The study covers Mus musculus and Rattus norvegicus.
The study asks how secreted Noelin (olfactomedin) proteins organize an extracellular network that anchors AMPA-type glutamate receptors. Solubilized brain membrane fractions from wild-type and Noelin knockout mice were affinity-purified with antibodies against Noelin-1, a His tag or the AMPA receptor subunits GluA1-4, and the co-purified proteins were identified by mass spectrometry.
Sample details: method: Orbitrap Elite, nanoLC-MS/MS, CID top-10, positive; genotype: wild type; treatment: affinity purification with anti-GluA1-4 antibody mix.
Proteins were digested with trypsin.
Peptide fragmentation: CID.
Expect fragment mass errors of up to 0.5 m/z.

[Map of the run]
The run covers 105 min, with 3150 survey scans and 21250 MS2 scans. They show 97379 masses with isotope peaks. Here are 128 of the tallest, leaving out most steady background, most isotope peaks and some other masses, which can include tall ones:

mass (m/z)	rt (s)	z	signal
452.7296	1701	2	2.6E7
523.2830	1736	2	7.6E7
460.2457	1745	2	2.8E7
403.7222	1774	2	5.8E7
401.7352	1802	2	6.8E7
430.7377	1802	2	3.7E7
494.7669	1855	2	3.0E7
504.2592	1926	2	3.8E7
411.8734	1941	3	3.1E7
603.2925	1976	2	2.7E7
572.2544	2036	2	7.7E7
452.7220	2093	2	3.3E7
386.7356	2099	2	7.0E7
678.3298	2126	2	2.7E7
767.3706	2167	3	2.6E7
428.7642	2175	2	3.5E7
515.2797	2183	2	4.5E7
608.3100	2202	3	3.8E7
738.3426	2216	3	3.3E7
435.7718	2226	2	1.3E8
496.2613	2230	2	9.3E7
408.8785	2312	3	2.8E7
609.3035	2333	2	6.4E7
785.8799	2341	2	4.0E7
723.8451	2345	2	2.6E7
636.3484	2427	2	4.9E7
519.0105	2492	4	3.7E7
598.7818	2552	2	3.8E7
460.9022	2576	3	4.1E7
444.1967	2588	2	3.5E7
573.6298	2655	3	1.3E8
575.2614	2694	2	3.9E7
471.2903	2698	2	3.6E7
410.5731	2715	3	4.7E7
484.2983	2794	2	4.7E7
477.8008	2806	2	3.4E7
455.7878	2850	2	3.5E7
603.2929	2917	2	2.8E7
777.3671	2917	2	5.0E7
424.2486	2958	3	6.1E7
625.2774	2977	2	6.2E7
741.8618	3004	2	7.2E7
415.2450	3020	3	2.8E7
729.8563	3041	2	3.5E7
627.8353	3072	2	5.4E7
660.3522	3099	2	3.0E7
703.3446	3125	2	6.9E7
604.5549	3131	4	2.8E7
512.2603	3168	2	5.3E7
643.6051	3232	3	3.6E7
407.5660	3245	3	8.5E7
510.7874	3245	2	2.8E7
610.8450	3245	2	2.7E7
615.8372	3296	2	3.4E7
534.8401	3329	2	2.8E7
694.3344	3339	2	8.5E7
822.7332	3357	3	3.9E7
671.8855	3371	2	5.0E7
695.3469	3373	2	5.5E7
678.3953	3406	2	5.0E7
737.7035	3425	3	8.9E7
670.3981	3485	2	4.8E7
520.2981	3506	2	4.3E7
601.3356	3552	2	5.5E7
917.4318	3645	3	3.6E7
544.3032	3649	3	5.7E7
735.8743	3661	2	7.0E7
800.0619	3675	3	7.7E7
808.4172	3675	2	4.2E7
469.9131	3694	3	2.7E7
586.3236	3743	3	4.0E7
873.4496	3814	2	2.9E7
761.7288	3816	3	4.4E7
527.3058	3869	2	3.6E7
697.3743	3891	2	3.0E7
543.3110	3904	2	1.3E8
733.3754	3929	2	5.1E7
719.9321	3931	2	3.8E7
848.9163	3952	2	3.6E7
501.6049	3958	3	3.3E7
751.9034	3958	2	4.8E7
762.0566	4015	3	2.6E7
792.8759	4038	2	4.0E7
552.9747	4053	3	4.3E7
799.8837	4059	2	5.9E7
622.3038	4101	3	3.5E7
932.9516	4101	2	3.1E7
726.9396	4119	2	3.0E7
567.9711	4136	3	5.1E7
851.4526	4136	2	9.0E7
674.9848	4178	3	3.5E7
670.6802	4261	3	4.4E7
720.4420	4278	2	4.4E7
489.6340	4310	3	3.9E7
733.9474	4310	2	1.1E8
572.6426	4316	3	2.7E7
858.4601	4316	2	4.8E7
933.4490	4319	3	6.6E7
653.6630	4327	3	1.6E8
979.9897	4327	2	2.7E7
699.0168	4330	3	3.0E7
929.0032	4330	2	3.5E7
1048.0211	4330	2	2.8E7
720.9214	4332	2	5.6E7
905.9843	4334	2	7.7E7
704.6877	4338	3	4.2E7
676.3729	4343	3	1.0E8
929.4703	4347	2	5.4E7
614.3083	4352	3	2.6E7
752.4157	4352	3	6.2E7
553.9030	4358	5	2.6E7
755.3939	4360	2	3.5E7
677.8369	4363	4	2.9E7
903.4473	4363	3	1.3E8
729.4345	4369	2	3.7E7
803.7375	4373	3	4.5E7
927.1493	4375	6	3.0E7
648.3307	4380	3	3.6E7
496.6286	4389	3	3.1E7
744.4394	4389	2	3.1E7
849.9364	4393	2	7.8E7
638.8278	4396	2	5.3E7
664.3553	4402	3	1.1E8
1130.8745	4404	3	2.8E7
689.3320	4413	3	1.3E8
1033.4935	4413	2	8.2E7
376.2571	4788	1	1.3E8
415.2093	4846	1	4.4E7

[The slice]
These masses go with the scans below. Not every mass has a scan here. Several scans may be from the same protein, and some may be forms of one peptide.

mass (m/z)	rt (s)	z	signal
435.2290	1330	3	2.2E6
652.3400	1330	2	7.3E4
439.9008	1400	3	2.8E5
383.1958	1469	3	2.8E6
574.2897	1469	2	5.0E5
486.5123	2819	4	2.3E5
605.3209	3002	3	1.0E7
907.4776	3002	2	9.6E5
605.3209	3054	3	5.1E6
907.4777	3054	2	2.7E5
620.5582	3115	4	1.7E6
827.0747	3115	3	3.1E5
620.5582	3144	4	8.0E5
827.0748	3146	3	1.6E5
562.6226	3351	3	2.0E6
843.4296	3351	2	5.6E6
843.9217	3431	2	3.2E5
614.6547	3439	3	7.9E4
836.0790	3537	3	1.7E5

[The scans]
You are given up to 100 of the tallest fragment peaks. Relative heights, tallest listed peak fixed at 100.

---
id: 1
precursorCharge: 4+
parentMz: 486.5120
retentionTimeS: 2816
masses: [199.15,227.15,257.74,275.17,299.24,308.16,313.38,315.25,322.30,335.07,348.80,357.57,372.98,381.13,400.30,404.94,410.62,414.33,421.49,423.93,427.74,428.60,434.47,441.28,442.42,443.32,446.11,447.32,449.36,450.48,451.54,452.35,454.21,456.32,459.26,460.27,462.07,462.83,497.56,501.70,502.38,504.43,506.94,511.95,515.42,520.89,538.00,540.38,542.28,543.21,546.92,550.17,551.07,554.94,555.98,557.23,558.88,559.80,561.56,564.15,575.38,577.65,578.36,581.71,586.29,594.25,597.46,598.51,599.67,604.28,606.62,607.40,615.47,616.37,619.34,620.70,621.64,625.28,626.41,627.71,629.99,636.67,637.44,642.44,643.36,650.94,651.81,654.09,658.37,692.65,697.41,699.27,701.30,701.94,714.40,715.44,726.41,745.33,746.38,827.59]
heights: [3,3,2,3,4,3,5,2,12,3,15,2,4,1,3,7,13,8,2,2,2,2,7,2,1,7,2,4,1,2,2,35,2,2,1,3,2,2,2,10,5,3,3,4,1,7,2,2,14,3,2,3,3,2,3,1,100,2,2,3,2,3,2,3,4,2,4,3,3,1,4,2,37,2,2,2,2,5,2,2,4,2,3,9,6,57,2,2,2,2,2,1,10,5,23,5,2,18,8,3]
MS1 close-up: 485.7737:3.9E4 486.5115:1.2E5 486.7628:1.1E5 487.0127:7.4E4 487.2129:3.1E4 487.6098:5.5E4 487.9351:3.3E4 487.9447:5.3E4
Interpretation: KWQVTAINVGNIN(+0.98)NDKK
Confidence: 55%
Runners-up: KWQVTAINVGNINN(+0.98)DKK, probability 30%; KWQVTAINVGN(+0.98)INNDKK, probability 15%
Same sequence; the site is what is uncertain.
Protein: Glutamate receptor 2 (Gria2, P23819)
Interpreted peaks for the first candidate: 275.17 y2, 452.35 y8^2+, 501.70 y9^2+, 558.88 y10^2+, 615.47 y11^2+, 410.62 y11^3+, 650.94 y12^2+, 701.30 y13^2+, 315.25 b2, 542.28 b4, 322.30 b5^2+, 714.40 b6, 827.59 b7, 414.33 b7^2+, 348.80 b6-H2O^2+, 543.21 b4 isotope

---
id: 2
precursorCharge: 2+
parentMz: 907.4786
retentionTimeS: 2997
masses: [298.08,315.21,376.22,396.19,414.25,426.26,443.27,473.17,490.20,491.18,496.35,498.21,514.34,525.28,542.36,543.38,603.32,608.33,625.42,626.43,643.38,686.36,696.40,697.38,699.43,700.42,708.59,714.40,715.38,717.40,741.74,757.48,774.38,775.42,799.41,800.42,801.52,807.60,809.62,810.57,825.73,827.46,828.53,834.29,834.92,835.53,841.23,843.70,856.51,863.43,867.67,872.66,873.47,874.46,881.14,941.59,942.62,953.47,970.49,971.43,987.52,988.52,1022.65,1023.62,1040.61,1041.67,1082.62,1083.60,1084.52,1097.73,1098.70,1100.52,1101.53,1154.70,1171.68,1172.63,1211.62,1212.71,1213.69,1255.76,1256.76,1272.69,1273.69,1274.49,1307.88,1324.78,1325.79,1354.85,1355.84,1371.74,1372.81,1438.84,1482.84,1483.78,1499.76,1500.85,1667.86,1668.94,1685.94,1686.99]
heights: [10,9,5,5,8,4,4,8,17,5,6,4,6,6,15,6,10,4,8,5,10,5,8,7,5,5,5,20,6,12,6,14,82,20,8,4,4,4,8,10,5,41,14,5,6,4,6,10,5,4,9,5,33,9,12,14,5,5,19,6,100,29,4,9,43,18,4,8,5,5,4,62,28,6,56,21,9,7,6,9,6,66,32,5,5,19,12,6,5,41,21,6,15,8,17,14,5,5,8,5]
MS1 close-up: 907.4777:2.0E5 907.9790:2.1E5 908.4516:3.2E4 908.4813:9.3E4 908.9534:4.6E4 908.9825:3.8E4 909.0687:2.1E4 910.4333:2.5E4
Interpretation: KWQVTAINVGNINNDK
Confidence: 99%
Runners-up: n/a
Protein: Glutamate receptor 2 (Gria2, P23819)
Interpreted peaks: 376.22 y3, 490.20 y4, 603.32 y5, 717.40 y6, 774.38 y7, 873.47 y8, 987.52 y9, 1100.52 y10, 1171.68 y11, 1272.69 y12, 1371.74 y13, 1499.76 y14, 1685.94 y15, 843.70 y15^2+, 315.21 b2, 443.27 b3, 542.36 b4, 643.38 b5, 714.40 b6, 827.46 b7, 941.59 b8, 1040.61 b9, 1097.73 b10, 1211.62 b11, 1324.78 b12, 1438.84 b13, 473.17 y4-NH3, 699.43 y6-H2O, 856.51 y8-NH3, 970.49 y9-NH3, 1082.62 y10-H2O, 1083.60 y10-NH3, 1482.84 y14-NH3, 298.08 b2-NH3, 426.26 b3-NH3, 525.28 b4-NH3, 625.42 b5-H2O, 696.40 b6-H2O, 809.62 b7-H2O, 810.57 b7-NH3, 1022.65 b9-H2O, 1023.62 b9-NH3, 514.34 a4, 799.41 a7, 491.18 y4 isotope, 543.38 b4 isotope, 715.38 b6 isotope, 775.42 y7 isotope, 828.53 b7 isotope, 874.46 y8 isotope, 942.62 b8 isotope, 971.43 y9-NH3 isotope, 988.52 y9 isotope, 1041.67 b9 isotope, 1084.52 y10-NH3 isotope, 1101.53 y10 isotope, 1172.63 y11 isotope, 1212.71 b11 isotope, 1273.69 y12 isotope, 1325.79 b12 isotope, 1372.81 y13 isotope, 1483.78 y14-NH3 isotope, 1500.85 y14 isotope, 1686.99 y15 isotope

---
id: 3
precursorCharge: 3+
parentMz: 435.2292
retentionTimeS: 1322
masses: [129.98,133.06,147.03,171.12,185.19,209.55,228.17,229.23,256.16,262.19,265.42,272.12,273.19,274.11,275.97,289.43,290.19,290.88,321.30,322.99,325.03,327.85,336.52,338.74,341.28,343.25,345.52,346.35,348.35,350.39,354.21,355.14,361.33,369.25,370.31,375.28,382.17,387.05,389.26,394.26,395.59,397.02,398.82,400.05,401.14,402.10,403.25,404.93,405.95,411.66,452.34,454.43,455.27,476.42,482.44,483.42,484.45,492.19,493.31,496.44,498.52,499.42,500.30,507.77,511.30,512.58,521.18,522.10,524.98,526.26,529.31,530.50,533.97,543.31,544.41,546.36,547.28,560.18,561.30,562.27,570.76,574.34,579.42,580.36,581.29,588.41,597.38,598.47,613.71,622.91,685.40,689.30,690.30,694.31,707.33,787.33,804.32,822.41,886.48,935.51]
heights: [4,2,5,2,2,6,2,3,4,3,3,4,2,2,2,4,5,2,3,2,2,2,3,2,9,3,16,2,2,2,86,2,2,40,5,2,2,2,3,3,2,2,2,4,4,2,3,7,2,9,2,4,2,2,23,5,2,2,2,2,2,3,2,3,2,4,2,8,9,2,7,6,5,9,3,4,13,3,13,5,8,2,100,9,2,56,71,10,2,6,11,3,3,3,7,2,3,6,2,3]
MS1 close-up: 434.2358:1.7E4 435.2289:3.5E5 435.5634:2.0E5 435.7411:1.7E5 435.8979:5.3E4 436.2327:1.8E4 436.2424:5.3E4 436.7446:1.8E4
Interpretation: RVILDC(+57.02)ERDK
Confidence: 99%
Runners-up: n/a
Protein: Glutamate receptor 2 (Gria2, P23819)
Interpreted peaks: 147.03 y1, 262.19 y2, 547.28 y4, 707.33 y5, 354.21 y5^2+, 822.41 y6, 411.66 y6^2+, 935.51 y7, 524.98 y8^2+, 574.34 y9^2+, 256.16 b2, 369.25 b3, 482.44 b4, 597.38 b5, 886.48 b7, 522.10 b8^2+, 579.42 b9^2+, 529.31 y4-H2O, 228.17 a2, 341.28 a3, 570.76 b9-NH3^2+ or b9-H2O^2+, 370.31 b3 isotope, 483.42 b4 isotope, 598.47 b5 isotope

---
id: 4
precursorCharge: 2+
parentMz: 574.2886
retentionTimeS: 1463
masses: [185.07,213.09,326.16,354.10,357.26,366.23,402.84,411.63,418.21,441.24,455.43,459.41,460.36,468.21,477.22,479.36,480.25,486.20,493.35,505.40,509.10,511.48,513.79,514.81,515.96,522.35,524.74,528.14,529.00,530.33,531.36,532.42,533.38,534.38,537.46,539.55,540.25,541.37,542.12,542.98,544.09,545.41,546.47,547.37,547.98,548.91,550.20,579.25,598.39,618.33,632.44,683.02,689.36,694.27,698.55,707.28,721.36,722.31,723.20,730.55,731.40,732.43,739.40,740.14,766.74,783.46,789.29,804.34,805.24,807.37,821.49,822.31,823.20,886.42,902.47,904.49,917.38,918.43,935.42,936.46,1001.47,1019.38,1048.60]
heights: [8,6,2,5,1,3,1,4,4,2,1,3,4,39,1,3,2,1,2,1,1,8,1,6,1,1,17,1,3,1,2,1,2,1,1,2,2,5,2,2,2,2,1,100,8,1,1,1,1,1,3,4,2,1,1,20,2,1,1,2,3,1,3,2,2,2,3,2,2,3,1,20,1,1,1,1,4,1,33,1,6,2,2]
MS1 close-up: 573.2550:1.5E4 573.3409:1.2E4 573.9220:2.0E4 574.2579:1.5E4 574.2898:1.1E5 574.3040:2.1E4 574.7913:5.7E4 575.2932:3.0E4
Relative to scan 3, this peptide measures about 156.10 Da lighter. Shared peaks include that scan's y4, y5, y5^2+, y6, y6^2+, y7 and y8^2+. Shifted by that mass: that scan's b3 to 213.09 (b2 here).
Interpretation: VILDC(+57.02)ERDK
Confidence: 99%
Runners-up: n/a
Protein: Glutamate receptor 2 (Gria2, P23819)
Interpreted peaks: 418.21 y3, 547.37 y4, 707.28 y5, 354.10 y5^2+, 822.31 y6, 411.63 y6^2+, 935.42 y7, 468.21 y7^2+, 524.74 y8^2+, 213.09 b2, 1001.47 b8, 689.36 y5-H2O, 804.34 y6-H2O, 917.38 y7-H2O, 185.07 a2, 823.20 y6 isotope, 918.43 y7-H2O isotope, 936.46 y7 isotope

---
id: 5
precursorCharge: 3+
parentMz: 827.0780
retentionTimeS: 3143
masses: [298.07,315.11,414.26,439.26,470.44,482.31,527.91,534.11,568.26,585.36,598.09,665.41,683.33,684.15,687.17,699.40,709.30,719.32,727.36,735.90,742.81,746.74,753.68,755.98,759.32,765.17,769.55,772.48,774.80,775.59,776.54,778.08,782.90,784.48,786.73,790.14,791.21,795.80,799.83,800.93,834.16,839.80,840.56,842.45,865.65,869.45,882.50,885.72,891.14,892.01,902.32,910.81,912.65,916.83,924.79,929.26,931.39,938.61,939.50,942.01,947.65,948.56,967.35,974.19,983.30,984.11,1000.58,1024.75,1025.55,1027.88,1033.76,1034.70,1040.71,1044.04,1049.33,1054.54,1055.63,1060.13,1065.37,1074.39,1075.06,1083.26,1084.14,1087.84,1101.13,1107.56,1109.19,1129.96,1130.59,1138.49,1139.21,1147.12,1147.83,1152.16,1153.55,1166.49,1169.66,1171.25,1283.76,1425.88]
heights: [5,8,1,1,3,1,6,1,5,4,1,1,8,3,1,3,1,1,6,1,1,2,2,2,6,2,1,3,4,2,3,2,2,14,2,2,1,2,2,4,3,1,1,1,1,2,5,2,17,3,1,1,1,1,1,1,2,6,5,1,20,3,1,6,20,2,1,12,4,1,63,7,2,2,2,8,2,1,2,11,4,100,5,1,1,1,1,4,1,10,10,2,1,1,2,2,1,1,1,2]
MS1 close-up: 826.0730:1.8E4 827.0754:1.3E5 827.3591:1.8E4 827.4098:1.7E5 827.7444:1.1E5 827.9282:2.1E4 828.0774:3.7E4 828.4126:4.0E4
Interpretation: WQVTAINVGNINN(+0.98)DKKDETYR
Confidence: 85%
Runners-up: WQVTAINVGN(+0.98)INNDKKDETYR, probability 10%
Same sequence; the site is what is uncertain.
Protein: Glutamate receptor 2 (Gria2, P23819)
Interpreted peaks for the first candidate: 683.33 y5, 470.44 y7^2+, 1054.54 y8, 527.91 y8^2+, 585.36 y9^2+, 784.48 y13^2+, 834.16 y14^2+, 891.14 y15^2+, 983.30 y17^2+, 1033.76 y18^2+, 1083.26 y19^2+, 315.11 b2, 699.40 b6, 1024.75 y18-H2O^2+, 298.07 b2-NH3, 947.65 y16^2+ or b17-H2O^2+, 1074.39 y19-H2O^2+ or y19-NH3^2+, 1138.49 y20-NH3^2+ or y20-H2O^2+, 684.15 y5 isotope, 1055.63 y8 isotope

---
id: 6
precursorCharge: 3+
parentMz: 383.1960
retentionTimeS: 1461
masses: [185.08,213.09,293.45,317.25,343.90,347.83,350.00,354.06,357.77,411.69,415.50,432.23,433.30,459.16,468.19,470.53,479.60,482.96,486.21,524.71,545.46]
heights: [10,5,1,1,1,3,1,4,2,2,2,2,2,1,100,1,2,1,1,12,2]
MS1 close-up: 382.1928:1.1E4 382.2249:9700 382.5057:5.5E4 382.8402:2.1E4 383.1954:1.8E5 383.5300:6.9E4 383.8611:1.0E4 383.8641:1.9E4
Same neutral mass as scan 4, at another charge and at about the same time. Recurring here: that scan's b2, y5^2+, y6^2+, y7^2+ and y8^2+.
Interpretation: VILDC(+57.02)ERDK
Confidence: 98%
Runners-up: n/a
Protein: Glutamate receptor 2 (Gria2, P23819)
Interpreted peaks: 354.06 y5^2+, 411.69 y6^2+, 468.19 y7^2+, 524.71 y8^2+, 213.09 b2, 185.08 a2

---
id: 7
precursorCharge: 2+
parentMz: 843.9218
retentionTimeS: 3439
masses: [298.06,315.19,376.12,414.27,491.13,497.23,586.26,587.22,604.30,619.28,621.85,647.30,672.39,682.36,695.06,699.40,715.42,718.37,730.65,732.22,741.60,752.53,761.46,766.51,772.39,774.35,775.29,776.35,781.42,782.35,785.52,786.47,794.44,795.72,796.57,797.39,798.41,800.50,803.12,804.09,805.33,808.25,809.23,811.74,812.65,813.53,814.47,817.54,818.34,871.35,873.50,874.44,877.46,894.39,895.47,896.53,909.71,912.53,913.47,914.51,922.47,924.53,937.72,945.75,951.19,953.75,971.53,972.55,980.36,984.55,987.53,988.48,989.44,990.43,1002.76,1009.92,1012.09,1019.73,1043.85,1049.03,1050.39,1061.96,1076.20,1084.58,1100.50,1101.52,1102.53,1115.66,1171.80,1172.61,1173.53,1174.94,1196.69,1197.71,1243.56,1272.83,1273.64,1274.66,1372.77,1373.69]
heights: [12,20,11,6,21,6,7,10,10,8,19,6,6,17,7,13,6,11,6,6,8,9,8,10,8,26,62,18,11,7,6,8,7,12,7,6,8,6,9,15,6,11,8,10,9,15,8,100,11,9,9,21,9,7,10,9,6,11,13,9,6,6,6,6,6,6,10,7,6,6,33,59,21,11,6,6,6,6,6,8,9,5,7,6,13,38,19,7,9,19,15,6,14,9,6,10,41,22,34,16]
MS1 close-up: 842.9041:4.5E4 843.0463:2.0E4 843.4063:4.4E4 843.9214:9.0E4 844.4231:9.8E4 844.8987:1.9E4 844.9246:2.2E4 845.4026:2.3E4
Interpretation: WQVTAINVGNIN(+0.98)NDK
Confidence: 75%
Runners-up: WQVTAINVGNINN(+0.98)DK, probability 20%
Same sequence; the site is what is uncertain.
Protein: Glutamate receptor 2 (Gria2, P23819)
Interpreted peaks for the first candidate: 376.12 y3, 491.13 y4, 604.30 y5, 718.37 y6, 775.29 y7, 874.44 y8, 988.48 y9, 1101.52 y10, 1172.61 y11, 1273.64 y12, 1372.77 y13, 315.19 b2, 414.27 b3, 699.40 b6, 813.53 b7, 912.53 b8, 1196.69 b11, 1084.58 y10-NH3, 298.06 b2-NH3, 497.23 b4-H2O, 682.36 b6-NH3, 895.47 b8-NH3, 785.52 a7, 776.35 y7 isotope, 814.47 b7 isotope, 989.44 y9 isotope, 1102.53 y10 isotope, 1173.53 y11 isotope, 1197.71 b11 isotope, 1274.66 y12 isotope, 1373.69 y13 isotope

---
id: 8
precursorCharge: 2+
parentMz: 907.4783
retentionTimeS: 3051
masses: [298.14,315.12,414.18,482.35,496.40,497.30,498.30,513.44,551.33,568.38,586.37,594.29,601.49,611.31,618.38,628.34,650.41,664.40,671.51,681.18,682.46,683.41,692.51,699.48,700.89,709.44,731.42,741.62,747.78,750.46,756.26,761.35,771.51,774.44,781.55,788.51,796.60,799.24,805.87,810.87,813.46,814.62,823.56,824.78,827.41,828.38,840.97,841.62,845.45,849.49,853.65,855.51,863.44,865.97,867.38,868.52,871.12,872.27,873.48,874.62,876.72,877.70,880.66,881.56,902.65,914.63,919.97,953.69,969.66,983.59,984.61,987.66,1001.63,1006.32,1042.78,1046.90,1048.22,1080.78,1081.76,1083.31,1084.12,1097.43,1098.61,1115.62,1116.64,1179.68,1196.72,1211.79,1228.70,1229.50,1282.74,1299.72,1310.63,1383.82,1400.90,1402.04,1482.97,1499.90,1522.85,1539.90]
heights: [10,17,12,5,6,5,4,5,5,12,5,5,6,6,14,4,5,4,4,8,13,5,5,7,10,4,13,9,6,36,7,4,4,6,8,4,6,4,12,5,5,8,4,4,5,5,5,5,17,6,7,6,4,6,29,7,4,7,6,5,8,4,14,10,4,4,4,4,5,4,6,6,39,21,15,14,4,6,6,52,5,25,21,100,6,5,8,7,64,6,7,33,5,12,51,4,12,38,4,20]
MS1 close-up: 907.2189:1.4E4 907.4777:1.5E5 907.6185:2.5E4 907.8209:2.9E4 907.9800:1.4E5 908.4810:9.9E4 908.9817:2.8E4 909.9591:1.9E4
Relative to scan 5, this peptide measures about 665.27 Da lighter. Shared peaks include that scan's b2 and b6. Moved by the same mass, divided by the ion's charge: scan 5's y17^2+ to 650.41 (y12^2+ here), y18^2+ to 700.89 (y13^2+ here), y19^2+ to 750.46 (y14^2+ here).
Interpretation: WQVTAINVGNINNDKK
Confidence: 98%
Runners-up: n/a
Protein: Glutamate receptor 2 (Gria2, P23819)
Interpreted peaks: 618.38 y5, 731.42 y6, 845.45 y7, 902.65 y8, 1001.63 y9, 1115.62 y10, 1228.70 y11, 1299.72 y12, 650.41 y12^2+, 1400.90 y13, 700.89 y13^2+, 1499.90 y14, 750.46 y14^2+, 315.12 b2, 414.18 b3, 586.37 b5, 699.48 b6, 813.46 b7, 969.66 b9, 1196.72 b11, 1310.63 b12, 1539.90 b14, 827.41 y7-H2O, 983.59 y9-H2O, 984.61 y9-NH3, 1383.82 y13-NH3, 741.62 y14-H2O^2+, 298.14 b2-NH3, 568.38 b5-H2O, 682.46 b6-NH3, 1179.68 b11-NH3, 1522.85 b14-NH3, 671.51 a6, 683.41 b6-NH3 isotope, 1116.64 y10 isotope, 1229.50 y11 isotope, 1402.04 y13 isotope

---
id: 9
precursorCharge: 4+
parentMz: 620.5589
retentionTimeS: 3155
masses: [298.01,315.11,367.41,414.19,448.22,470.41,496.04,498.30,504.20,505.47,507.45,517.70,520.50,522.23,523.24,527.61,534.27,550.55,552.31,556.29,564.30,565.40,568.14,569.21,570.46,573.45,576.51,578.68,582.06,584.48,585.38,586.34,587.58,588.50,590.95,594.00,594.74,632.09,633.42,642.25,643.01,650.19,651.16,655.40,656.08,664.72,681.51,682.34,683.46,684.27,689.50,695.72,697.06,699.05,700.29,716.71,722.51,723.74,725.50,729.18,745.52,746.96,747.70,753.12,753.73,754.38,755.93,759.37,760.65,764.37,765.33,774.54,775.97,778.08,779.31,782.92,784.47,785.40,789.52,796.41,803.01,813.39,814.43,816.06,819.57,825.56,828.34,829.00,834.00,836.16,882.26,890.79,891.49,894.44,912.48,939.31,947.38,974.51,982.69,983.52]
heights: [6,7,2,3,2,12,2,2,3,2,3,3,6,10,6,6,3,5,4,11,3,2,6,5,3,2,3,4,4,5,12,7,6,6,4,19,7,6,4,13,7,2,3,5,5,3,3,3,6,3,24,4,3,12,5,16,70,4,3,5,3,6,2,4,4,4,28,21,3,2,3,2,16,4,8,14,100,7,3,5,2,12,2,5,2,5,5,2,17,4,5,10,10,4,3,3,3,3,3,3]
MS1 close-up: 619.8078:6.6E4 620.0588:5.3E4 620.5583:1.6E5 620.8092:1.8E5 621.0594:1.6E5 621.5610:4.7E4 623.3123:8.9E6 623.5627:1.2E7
Same neutral mass as scan 5, at another charge and at about the same time. Shared peaks include scan 5's b2, y7^2+, y9^2+, y13^2+ and y14^2+.
Interpretation: WQVTAINVGNINN(+0.98)DKKDETYR
Confidence: 55%
Runners-up: WQVTAINVGNIN(+0.98)NDKKDETYR, probability 30%; WQVTAINVGN(+0.98)INNDKKDETYR, probability 10%
Same sequence; the site is what is uncertain.
Protein: Glutamate receptor 2 (Gria2, P23819)
Interpreted peaks for the first candidate: 470.41 y7^2+, 585.38 y9^2+, 642.25 y10^2+, 699.05 y11^2+, 755.93 y12^2+, 784.47 y13^2+, 834.00 y14^2+, 556.29 y14^3+, 689.50 y18^3+, 722.51 y19^3+, 315.11 b2, 414.19 b3, 813.39 b7, 912.48 b8, 814.43 b7 isotope

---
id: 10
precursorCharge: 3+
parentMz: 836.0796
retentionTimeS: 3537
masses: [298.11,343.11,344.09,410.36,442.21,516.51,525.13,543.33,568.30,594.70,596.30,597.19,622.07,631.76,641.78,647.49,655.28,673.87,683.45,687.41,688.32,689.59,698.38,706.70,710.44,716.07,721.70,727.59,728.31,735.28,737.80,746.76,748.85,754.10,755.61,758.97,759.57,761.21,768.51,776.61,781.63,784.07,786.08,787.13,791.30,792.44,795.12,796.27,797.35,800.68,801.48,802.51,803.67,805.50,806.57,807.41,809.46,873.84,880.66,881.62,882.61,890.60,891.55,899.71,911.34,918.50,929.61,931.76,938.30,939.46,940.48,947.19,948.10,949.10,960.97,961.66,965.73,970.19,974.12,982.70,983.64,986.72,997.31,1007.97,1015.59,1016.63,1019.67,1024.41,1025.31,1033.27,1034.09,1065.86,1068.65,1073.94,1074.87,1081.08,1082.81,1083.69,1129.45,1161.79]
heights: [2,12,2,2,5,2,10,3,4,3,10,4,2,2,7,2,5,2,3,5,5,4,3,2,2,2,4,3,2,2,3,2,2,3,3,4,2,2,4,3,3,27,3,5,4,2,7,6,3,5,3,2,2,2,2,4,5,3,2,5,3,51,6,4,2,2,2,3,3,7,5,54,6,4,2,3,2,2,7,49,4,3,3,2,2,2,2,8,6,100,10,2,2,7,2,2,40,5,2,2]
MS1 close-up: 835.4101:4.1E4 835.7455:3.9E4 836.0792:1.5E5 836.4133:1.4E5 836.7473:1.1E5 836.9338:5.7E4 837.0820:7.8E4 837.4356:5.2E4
Compared with scan 5, the neutral mass is about 27.00 Da heavier. Shared peaks include scan 5's y13^2+, y18^2+ and y19^2+.
Interpretation: (+27.99)-WQVTAINVGNINNDKKDETYR
Confidence: 85%
Runners-up: n/a
Protein: Glutamate receptor 2 (Gria2, P23819)
Interpreted peaks: 568.30 y4, 939.46 y7, 784.07 y13^2+, 890.60 y15^2+, 947.19 y16^2+, 982.70 y17^2+, 1033.27 y18^2+, 1082.81 y19^2+, 343.11 b2, 442.21 b3, 543.33 b4, 525.13 b4-H2O, 596.30 b5-H2O, 597.19 b5-H2O isotope

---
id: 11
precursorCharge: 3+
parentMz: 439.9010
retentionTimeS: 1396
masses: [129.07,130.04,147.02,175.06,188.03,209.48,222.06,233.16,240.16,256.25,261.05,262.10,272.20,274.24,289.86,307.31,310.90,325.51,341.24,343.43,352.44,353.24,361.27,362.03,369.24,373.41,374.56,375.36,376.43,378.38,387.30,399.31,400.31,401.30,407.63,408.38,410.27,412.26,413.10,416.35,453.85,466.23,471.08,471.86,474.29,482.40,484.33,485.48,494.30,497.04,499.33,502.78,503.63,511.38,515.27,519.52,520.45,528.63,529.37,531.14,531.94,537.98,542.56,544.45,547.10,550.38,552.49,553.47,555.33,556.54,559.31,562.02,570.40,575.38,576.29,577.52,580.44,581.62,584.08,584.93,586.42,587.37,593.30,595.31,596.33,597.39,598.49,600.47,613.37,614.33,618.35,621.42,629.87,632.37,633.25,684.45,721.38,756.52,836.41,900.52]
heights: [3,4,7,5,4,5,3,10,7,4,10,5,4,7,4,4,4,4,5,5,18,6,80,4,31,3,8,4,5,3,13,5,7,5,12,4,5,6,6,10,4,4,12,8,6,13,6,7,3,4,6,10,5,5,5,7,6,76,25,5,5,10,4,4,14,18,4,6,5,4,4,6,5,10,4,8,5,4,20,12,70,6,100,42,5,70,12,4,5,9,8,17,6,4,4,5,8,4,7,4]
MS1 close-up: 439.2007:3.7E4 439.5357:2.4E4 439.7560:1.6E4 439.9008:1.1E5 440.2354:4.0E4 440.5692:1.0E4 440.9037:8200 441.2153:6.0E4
Against scan 3, the neutral mass is about 14.02 Da heavier. Recurring here: that scan's b2, b3, b4, b5, y1 and y4. Shifted by that mass, divided by the ion's charge: scan 3's b7 to 900.52, b8^2+ to 528.63, b9^2+ to 586.42, y5 to 721.38, y5^2+ to 361.27.
Interpretation: RVILDC(+71.04)ERDK
Confidence: 90%
Runners-up: n/a
Protein: Glutamate receptor 2 (Gria2, P23819)
Interpreted peaks: 147.02 y1, 547.10 y4, 721.38 y5, 361.27 y5^2+, 836.41 y6, 256.25 b2, 369.24 b3, 482.40 b4, 597.39 b5, 900.52 b7, 528.63 b8^2+, 586.42 b9^2+, 577.52 b9-H2O^2+, 598.49 b5 isotope

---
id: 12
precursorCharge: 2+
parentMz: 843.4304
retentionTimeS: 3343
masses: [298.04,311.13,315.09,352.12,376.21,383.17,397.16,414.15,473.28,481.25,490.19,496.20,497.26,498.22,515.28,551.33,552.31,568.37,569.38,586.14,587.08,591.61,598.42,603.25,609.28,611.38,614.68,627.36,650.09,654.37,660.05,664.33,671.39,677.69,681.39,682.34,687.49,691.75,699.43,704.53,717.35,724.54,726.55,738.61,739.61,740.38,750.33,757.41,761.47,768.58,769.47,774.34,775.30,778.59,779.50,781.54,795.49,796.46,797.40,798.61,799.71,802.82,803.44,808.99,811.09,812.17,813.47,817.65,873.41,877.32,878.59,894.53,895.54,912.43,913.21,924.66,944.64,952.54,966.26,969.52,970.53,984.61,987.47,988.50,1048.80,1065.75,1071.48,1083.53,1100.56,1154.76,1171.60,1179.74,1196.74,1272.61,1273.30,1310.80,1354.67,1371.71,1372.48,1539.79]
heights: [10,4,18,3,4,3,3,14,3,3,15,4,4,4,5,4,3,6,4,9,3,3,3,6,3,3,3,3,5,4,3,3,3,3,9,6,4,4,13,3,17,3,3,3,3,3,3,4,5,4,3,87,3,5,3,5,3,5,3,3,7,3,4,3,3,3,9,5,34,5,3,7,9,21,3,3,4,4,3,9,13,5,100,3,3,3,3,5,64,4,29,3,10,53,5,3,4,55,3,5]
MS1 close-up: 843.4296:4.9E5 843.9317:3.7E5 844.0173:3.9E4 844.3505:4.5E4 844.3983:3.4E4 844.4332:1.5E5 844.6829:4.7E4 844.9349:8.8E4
Compared with scan 8, the neutral mass is about 128.10 Da lighter. Shared peaks include that scan's b2, b3, b6, b7, b9, b11, b12 and b14. Shifted by that mass: that scan's y5 to 490.19 (y4 here), y6 to 603.25 (y5 here), y7 to 717.35 (y6 here), y8 to 774.34 (y7 here), y9 to 873.41 (y8 here).
Interpretation: WQVTAINVGNINNDK
Confidence: 99%
Runners-up: n/a
Protein: Glutamate receptor 2 (Gria2, P23819)
Interpreted peaks: 376.21 y3, 490.19 y4, 603.25 y5, 717.35 y6, 774.34 y7, 873.41 y8, 987.47 y9, 1100.56 y10, 1171.60 y11, 1272.61 y12, 1371.71 y13, 315.09 b2, 414.15 b3, 515.28 b4, 699.43 b6, 813.47 b7, 912.43 b8, 969.52 b9, 1196.74 b11, 1310.80 b12, 1539.79 b14, 757.41 y7-NH3, 970.53 y9-NH3, 1354.67 y13-NH3, 298.04 b2-NH3, 397.16 b3-NH3, 497.26 b4-H2O, 681.39 b6-H2O, 795.49 b7-H2O, 796.46 b7-NH3, 894.53 b8-H2O, 895.54 b8-NH3, 952.54 b9-NH3, 671.39 a6, 586.14 b5 or y11^2+, 775.30 y7 isotope, 988.50 y9 isotope

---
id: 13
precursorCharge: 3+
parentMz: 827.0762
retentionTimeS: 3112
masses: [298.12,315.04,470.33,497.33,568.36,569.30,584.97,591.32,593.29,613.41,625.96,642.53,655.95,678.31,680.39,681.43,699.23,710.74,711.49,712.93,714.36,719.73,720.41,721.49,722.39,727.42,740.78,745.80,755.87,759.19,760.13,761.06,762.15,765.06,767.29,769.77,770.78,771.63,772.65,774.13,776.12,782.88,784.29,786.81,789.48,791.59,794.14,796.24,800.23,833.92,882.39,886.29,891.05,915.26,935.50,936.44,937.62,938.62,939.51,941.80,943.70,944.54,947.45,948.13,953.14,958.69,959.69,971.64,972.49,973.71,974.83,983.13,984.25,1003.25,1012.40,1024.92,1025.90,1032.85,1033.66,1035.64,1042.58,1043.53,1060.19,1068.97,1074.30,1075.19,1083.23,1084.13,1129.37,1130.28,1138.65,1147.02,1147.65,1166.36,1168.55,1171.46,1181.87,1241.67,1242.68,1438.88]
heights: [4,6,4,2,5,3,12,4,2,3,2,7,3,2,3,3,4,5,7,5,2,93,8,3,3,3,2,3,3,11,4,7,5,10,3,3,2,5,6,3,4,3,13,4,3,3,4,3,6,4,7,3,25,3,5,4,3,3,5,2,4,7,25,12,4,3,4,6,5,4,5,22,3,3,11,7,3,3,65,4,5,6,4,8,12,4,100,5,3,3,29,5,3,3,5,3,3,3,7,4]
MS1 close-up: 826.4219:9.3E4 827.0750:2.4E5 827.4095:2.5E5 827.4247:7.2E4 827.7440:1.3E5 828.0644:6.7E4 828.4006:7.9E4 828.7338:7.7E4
Same precursor as scan 5. A modification may sit on another residue here, which would move the fragments between the two sites. Recurring here: that scan's b2, y9^2+, y13^2+, y15^2+, y17^2+, y18^2+ and y19^2+.
Interpretation: WQVTAINVGN(+0.98)INNDKKDETYR
Confidence: 70%
Runners-up: WQVTAINVGNIN(+0.98)NDKKDETYR, probability 25%
Same sequence; the site is what is uncertain.
Protein: Glutamate receptor 2 (Gria2, P23819)
Interpreted peaks for the first candidate: 939.51 y7, 1168.55 y9, 584.97 y9^2+, 784.29 y13^2+, 891.05 y15^2+, 983.13 y17^2+, 1033.66 y18^2+, 1083.23 y19^2+, 765.06 y20^3+, 315.04 b2, 1074.30 y19-H2O^2+, 759.19 y20-H2O^3+, 947.45 y16^2+ or b17-H2O^2+, 1012.40 b18-H2O^2+ or b18-NH3^2+

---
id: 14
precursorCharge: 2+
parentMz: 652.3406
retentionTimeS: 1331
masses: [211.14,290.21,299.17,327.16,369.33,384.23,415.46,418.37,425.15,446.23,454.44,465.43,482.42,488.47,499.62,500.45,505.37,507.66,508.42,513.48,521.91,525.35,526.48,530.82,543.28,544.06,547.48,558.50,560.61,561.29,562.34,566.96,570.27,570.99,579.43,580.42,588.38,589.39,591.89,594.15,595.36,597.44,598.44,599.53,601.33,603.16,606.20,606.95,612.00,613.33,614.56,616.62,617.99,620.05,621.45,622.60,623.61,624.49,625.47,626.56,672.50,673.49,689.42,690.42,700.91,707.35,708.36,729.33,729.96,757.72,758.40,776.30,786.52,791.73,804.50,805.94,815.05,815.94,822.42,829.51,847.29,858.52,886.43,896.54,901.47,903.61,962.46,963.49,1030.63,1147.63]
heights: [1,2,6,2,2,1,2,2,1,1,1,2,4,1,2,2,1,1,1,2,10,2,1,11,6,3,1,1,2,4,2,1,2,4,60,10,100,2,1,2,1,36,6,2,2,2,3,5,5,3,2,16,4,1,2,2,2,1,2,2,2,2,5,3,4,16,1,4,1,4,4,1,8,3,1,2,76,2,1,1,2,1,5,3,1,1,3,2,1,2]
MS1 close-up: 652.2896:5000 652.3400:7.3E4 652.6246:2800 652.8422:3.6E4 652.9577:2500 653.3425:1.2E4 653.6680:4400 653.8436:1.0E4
Same neutral mass as scan 3, at another charge and at about the same time. The peaks in common include that scan's b4, b5, b7, b8^2+ and y5.
Interpretation: RVILDC(+57.02)ERDK
Confidence: 99%
Runners-up: n/a
Protein: Glutamate receptor 2 (Gria2, P23819)
Interpreted peaks: 418.37 y3, 707.35 y5, 482.42 b4, 597.44 b5, 886.43 b7, 521.91 b8^2+, 689.42 y5-H2O, 465.43 b4-NH3, 579.43 b5-H2O or b9^2+, 598.44 b5 isotope, 708.36 y5 isotope

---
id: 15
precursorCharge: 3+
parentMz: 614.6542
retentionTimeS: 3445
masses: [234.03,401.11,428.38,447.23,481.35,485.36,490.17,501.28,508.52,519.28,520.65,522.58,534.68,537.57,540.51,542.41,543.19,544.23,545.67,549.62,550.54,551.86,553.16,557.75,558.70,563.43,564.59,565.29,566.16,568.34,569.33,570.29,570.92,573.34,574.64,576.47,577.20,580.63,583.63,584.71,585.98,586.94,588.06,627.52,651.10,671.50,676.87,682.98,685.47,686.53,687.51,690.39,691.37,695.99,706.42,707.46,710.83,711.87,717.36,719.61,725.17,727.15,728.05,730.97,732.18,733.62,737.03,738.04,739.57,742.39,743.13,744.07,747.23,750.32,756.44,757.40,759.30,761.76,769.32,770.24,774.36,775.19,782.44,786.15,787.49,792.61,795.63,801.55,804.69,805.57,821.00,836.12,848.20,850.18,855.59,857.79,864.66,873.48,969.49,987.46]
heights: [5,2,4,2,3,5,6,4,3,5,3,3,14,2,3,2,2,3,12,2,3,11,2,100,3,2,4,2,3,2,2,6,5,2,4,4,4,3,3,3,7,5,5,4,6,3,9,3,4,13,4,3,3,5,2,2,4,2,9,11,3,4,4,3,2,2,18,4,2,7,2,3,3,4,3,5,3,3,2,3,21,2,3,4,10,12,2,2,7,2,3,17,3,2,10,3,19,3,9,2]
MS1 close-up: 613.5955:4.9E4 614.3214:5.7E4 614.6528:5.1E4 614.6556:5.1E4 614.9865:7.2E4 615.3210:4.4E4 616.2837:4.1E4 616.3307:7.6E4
Interpretation: unassigned

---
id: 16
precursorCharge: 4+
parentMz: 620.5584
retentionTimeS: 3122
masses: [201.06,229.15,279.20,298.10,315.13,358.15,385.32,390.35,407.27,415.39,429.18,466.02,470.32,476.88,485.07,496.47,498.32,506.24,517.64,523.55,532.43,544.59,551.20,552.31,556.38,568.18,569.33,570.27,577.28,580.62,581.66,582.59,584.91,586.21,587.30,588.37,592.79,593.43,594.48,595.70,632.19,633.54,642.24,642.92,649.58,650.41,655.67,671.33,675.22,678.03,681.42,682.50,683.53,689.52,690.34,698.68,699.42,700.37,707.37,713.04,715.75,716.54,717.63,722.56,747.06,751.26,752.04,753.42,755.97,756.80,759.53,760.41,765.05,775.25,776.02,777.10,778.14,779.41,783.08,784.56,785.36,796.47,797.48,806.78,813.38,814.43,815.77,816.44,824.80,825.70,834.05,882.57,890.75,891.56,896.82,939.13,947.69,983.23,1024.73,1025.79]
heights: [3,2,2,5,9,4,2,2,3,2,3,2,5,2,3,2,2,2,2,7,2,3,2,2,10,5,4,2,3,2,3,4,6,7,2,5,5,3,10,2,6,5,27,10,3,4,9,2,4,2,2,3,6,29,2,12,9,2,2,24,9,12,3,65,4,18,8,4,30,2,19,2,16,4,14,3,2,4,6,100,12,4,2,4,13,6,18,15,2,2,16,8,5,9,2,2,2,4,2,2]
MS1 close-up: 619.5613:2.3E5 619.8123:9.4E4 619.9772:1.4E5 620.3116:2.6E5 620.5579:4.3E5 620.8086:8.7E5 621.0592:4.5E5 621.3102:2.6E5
Interpretation: WQVTAINVGNIN(+0.98)NDKKDETYR
Confidence: 50%
Runners-up: WQVTAINVGNINN(+0.98)DKKDETYR, probability 35%; WQVTAINVGN(+0.98)INNDKKDETYR, probability 10%
Same sequence; the site is what is uncertain.
Protein: Glutamate receptor 2 (Gria2, P23819)
Interpreted peaks for the first candidate: 642.24 y10^2+, 698.68 y11^2+, 755.97 y12^2+, 784.56 y13^2+, 834.05 y14^2+, 556.38 y14^3+, 594.48 y15^3+, 689.52 y18^3+, 722.56 y19^3+, 765.05 y20^3+, 315.13 b2, 586.21 b5, 699.42 b6, 813.38 b7, 587.30 b5 isotope, 700.37 b6 isotope, 814.43 b7 isotope

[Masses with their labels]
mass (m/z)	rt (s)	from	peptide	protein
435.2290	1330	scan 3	RVILDC(+57.02)ERDK	Gria2
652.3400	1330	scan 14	RVILDC(+57.02)ERDK	Gria2
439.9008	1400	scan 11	RVILDC(+71.04)ERDK	Gria2
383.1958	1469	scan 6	VILDC(+57.02)ERDK	Gria2
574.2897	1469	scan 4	VILDC(+57.02)ERDK	Gria2
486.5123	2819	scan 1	KWQVTAINVGNIN(+0.98)NDKK (site uncertain)	Gria2
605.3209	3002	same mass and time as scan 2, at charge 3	KWQVTAINVGNINNDK	Gria2
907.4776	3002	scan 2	KWQVTAINVGNINNDK	Gria2
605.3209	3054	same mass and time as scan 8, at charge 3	WQVTAINVGNINNDKK	Gria2
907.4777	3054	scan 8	WQVTAINVGNINNDKK	Gria2
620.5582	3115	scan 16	WQVTAINVGNIN(+0.98)NDKKDETYR (site uncertain)	Gria2
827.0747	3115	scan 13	WQVTAINVGN(+0.98)INNDKKDETYR (site uncertain)	Gria2
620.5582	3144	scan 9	WQVTAINVGNINN(+0.98)DKKDETYR (site uncertain)	Gria2
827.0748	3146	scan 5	WQVTAINVGNINN(+0.98)DKKDETYR (site uncertain)	Gria2
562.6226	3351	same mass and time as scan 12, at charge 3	WQVTAINVGNINNDK	Gria2
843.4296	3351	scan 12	WQVTAINVGNINNDK	Gria2
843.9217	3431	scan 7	WQVTAINVGNIN(+0.98)NDK (site uncertain)	Gria2
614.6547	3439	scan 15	unknown	-
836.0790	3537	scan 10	(+27.99)-WQVTAINVGNINNDKKDETYR	Gria2

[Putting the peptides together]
- Scans 1, 2, 3, 4, 5, 6, 7, 8, 9, 10, 11, 12, 13, 14 and 16: 7 peptides of Glutamate receptor 2 (Gria2, P23819). These scans cover residues 172-193 and 206-215 of its 883 residues.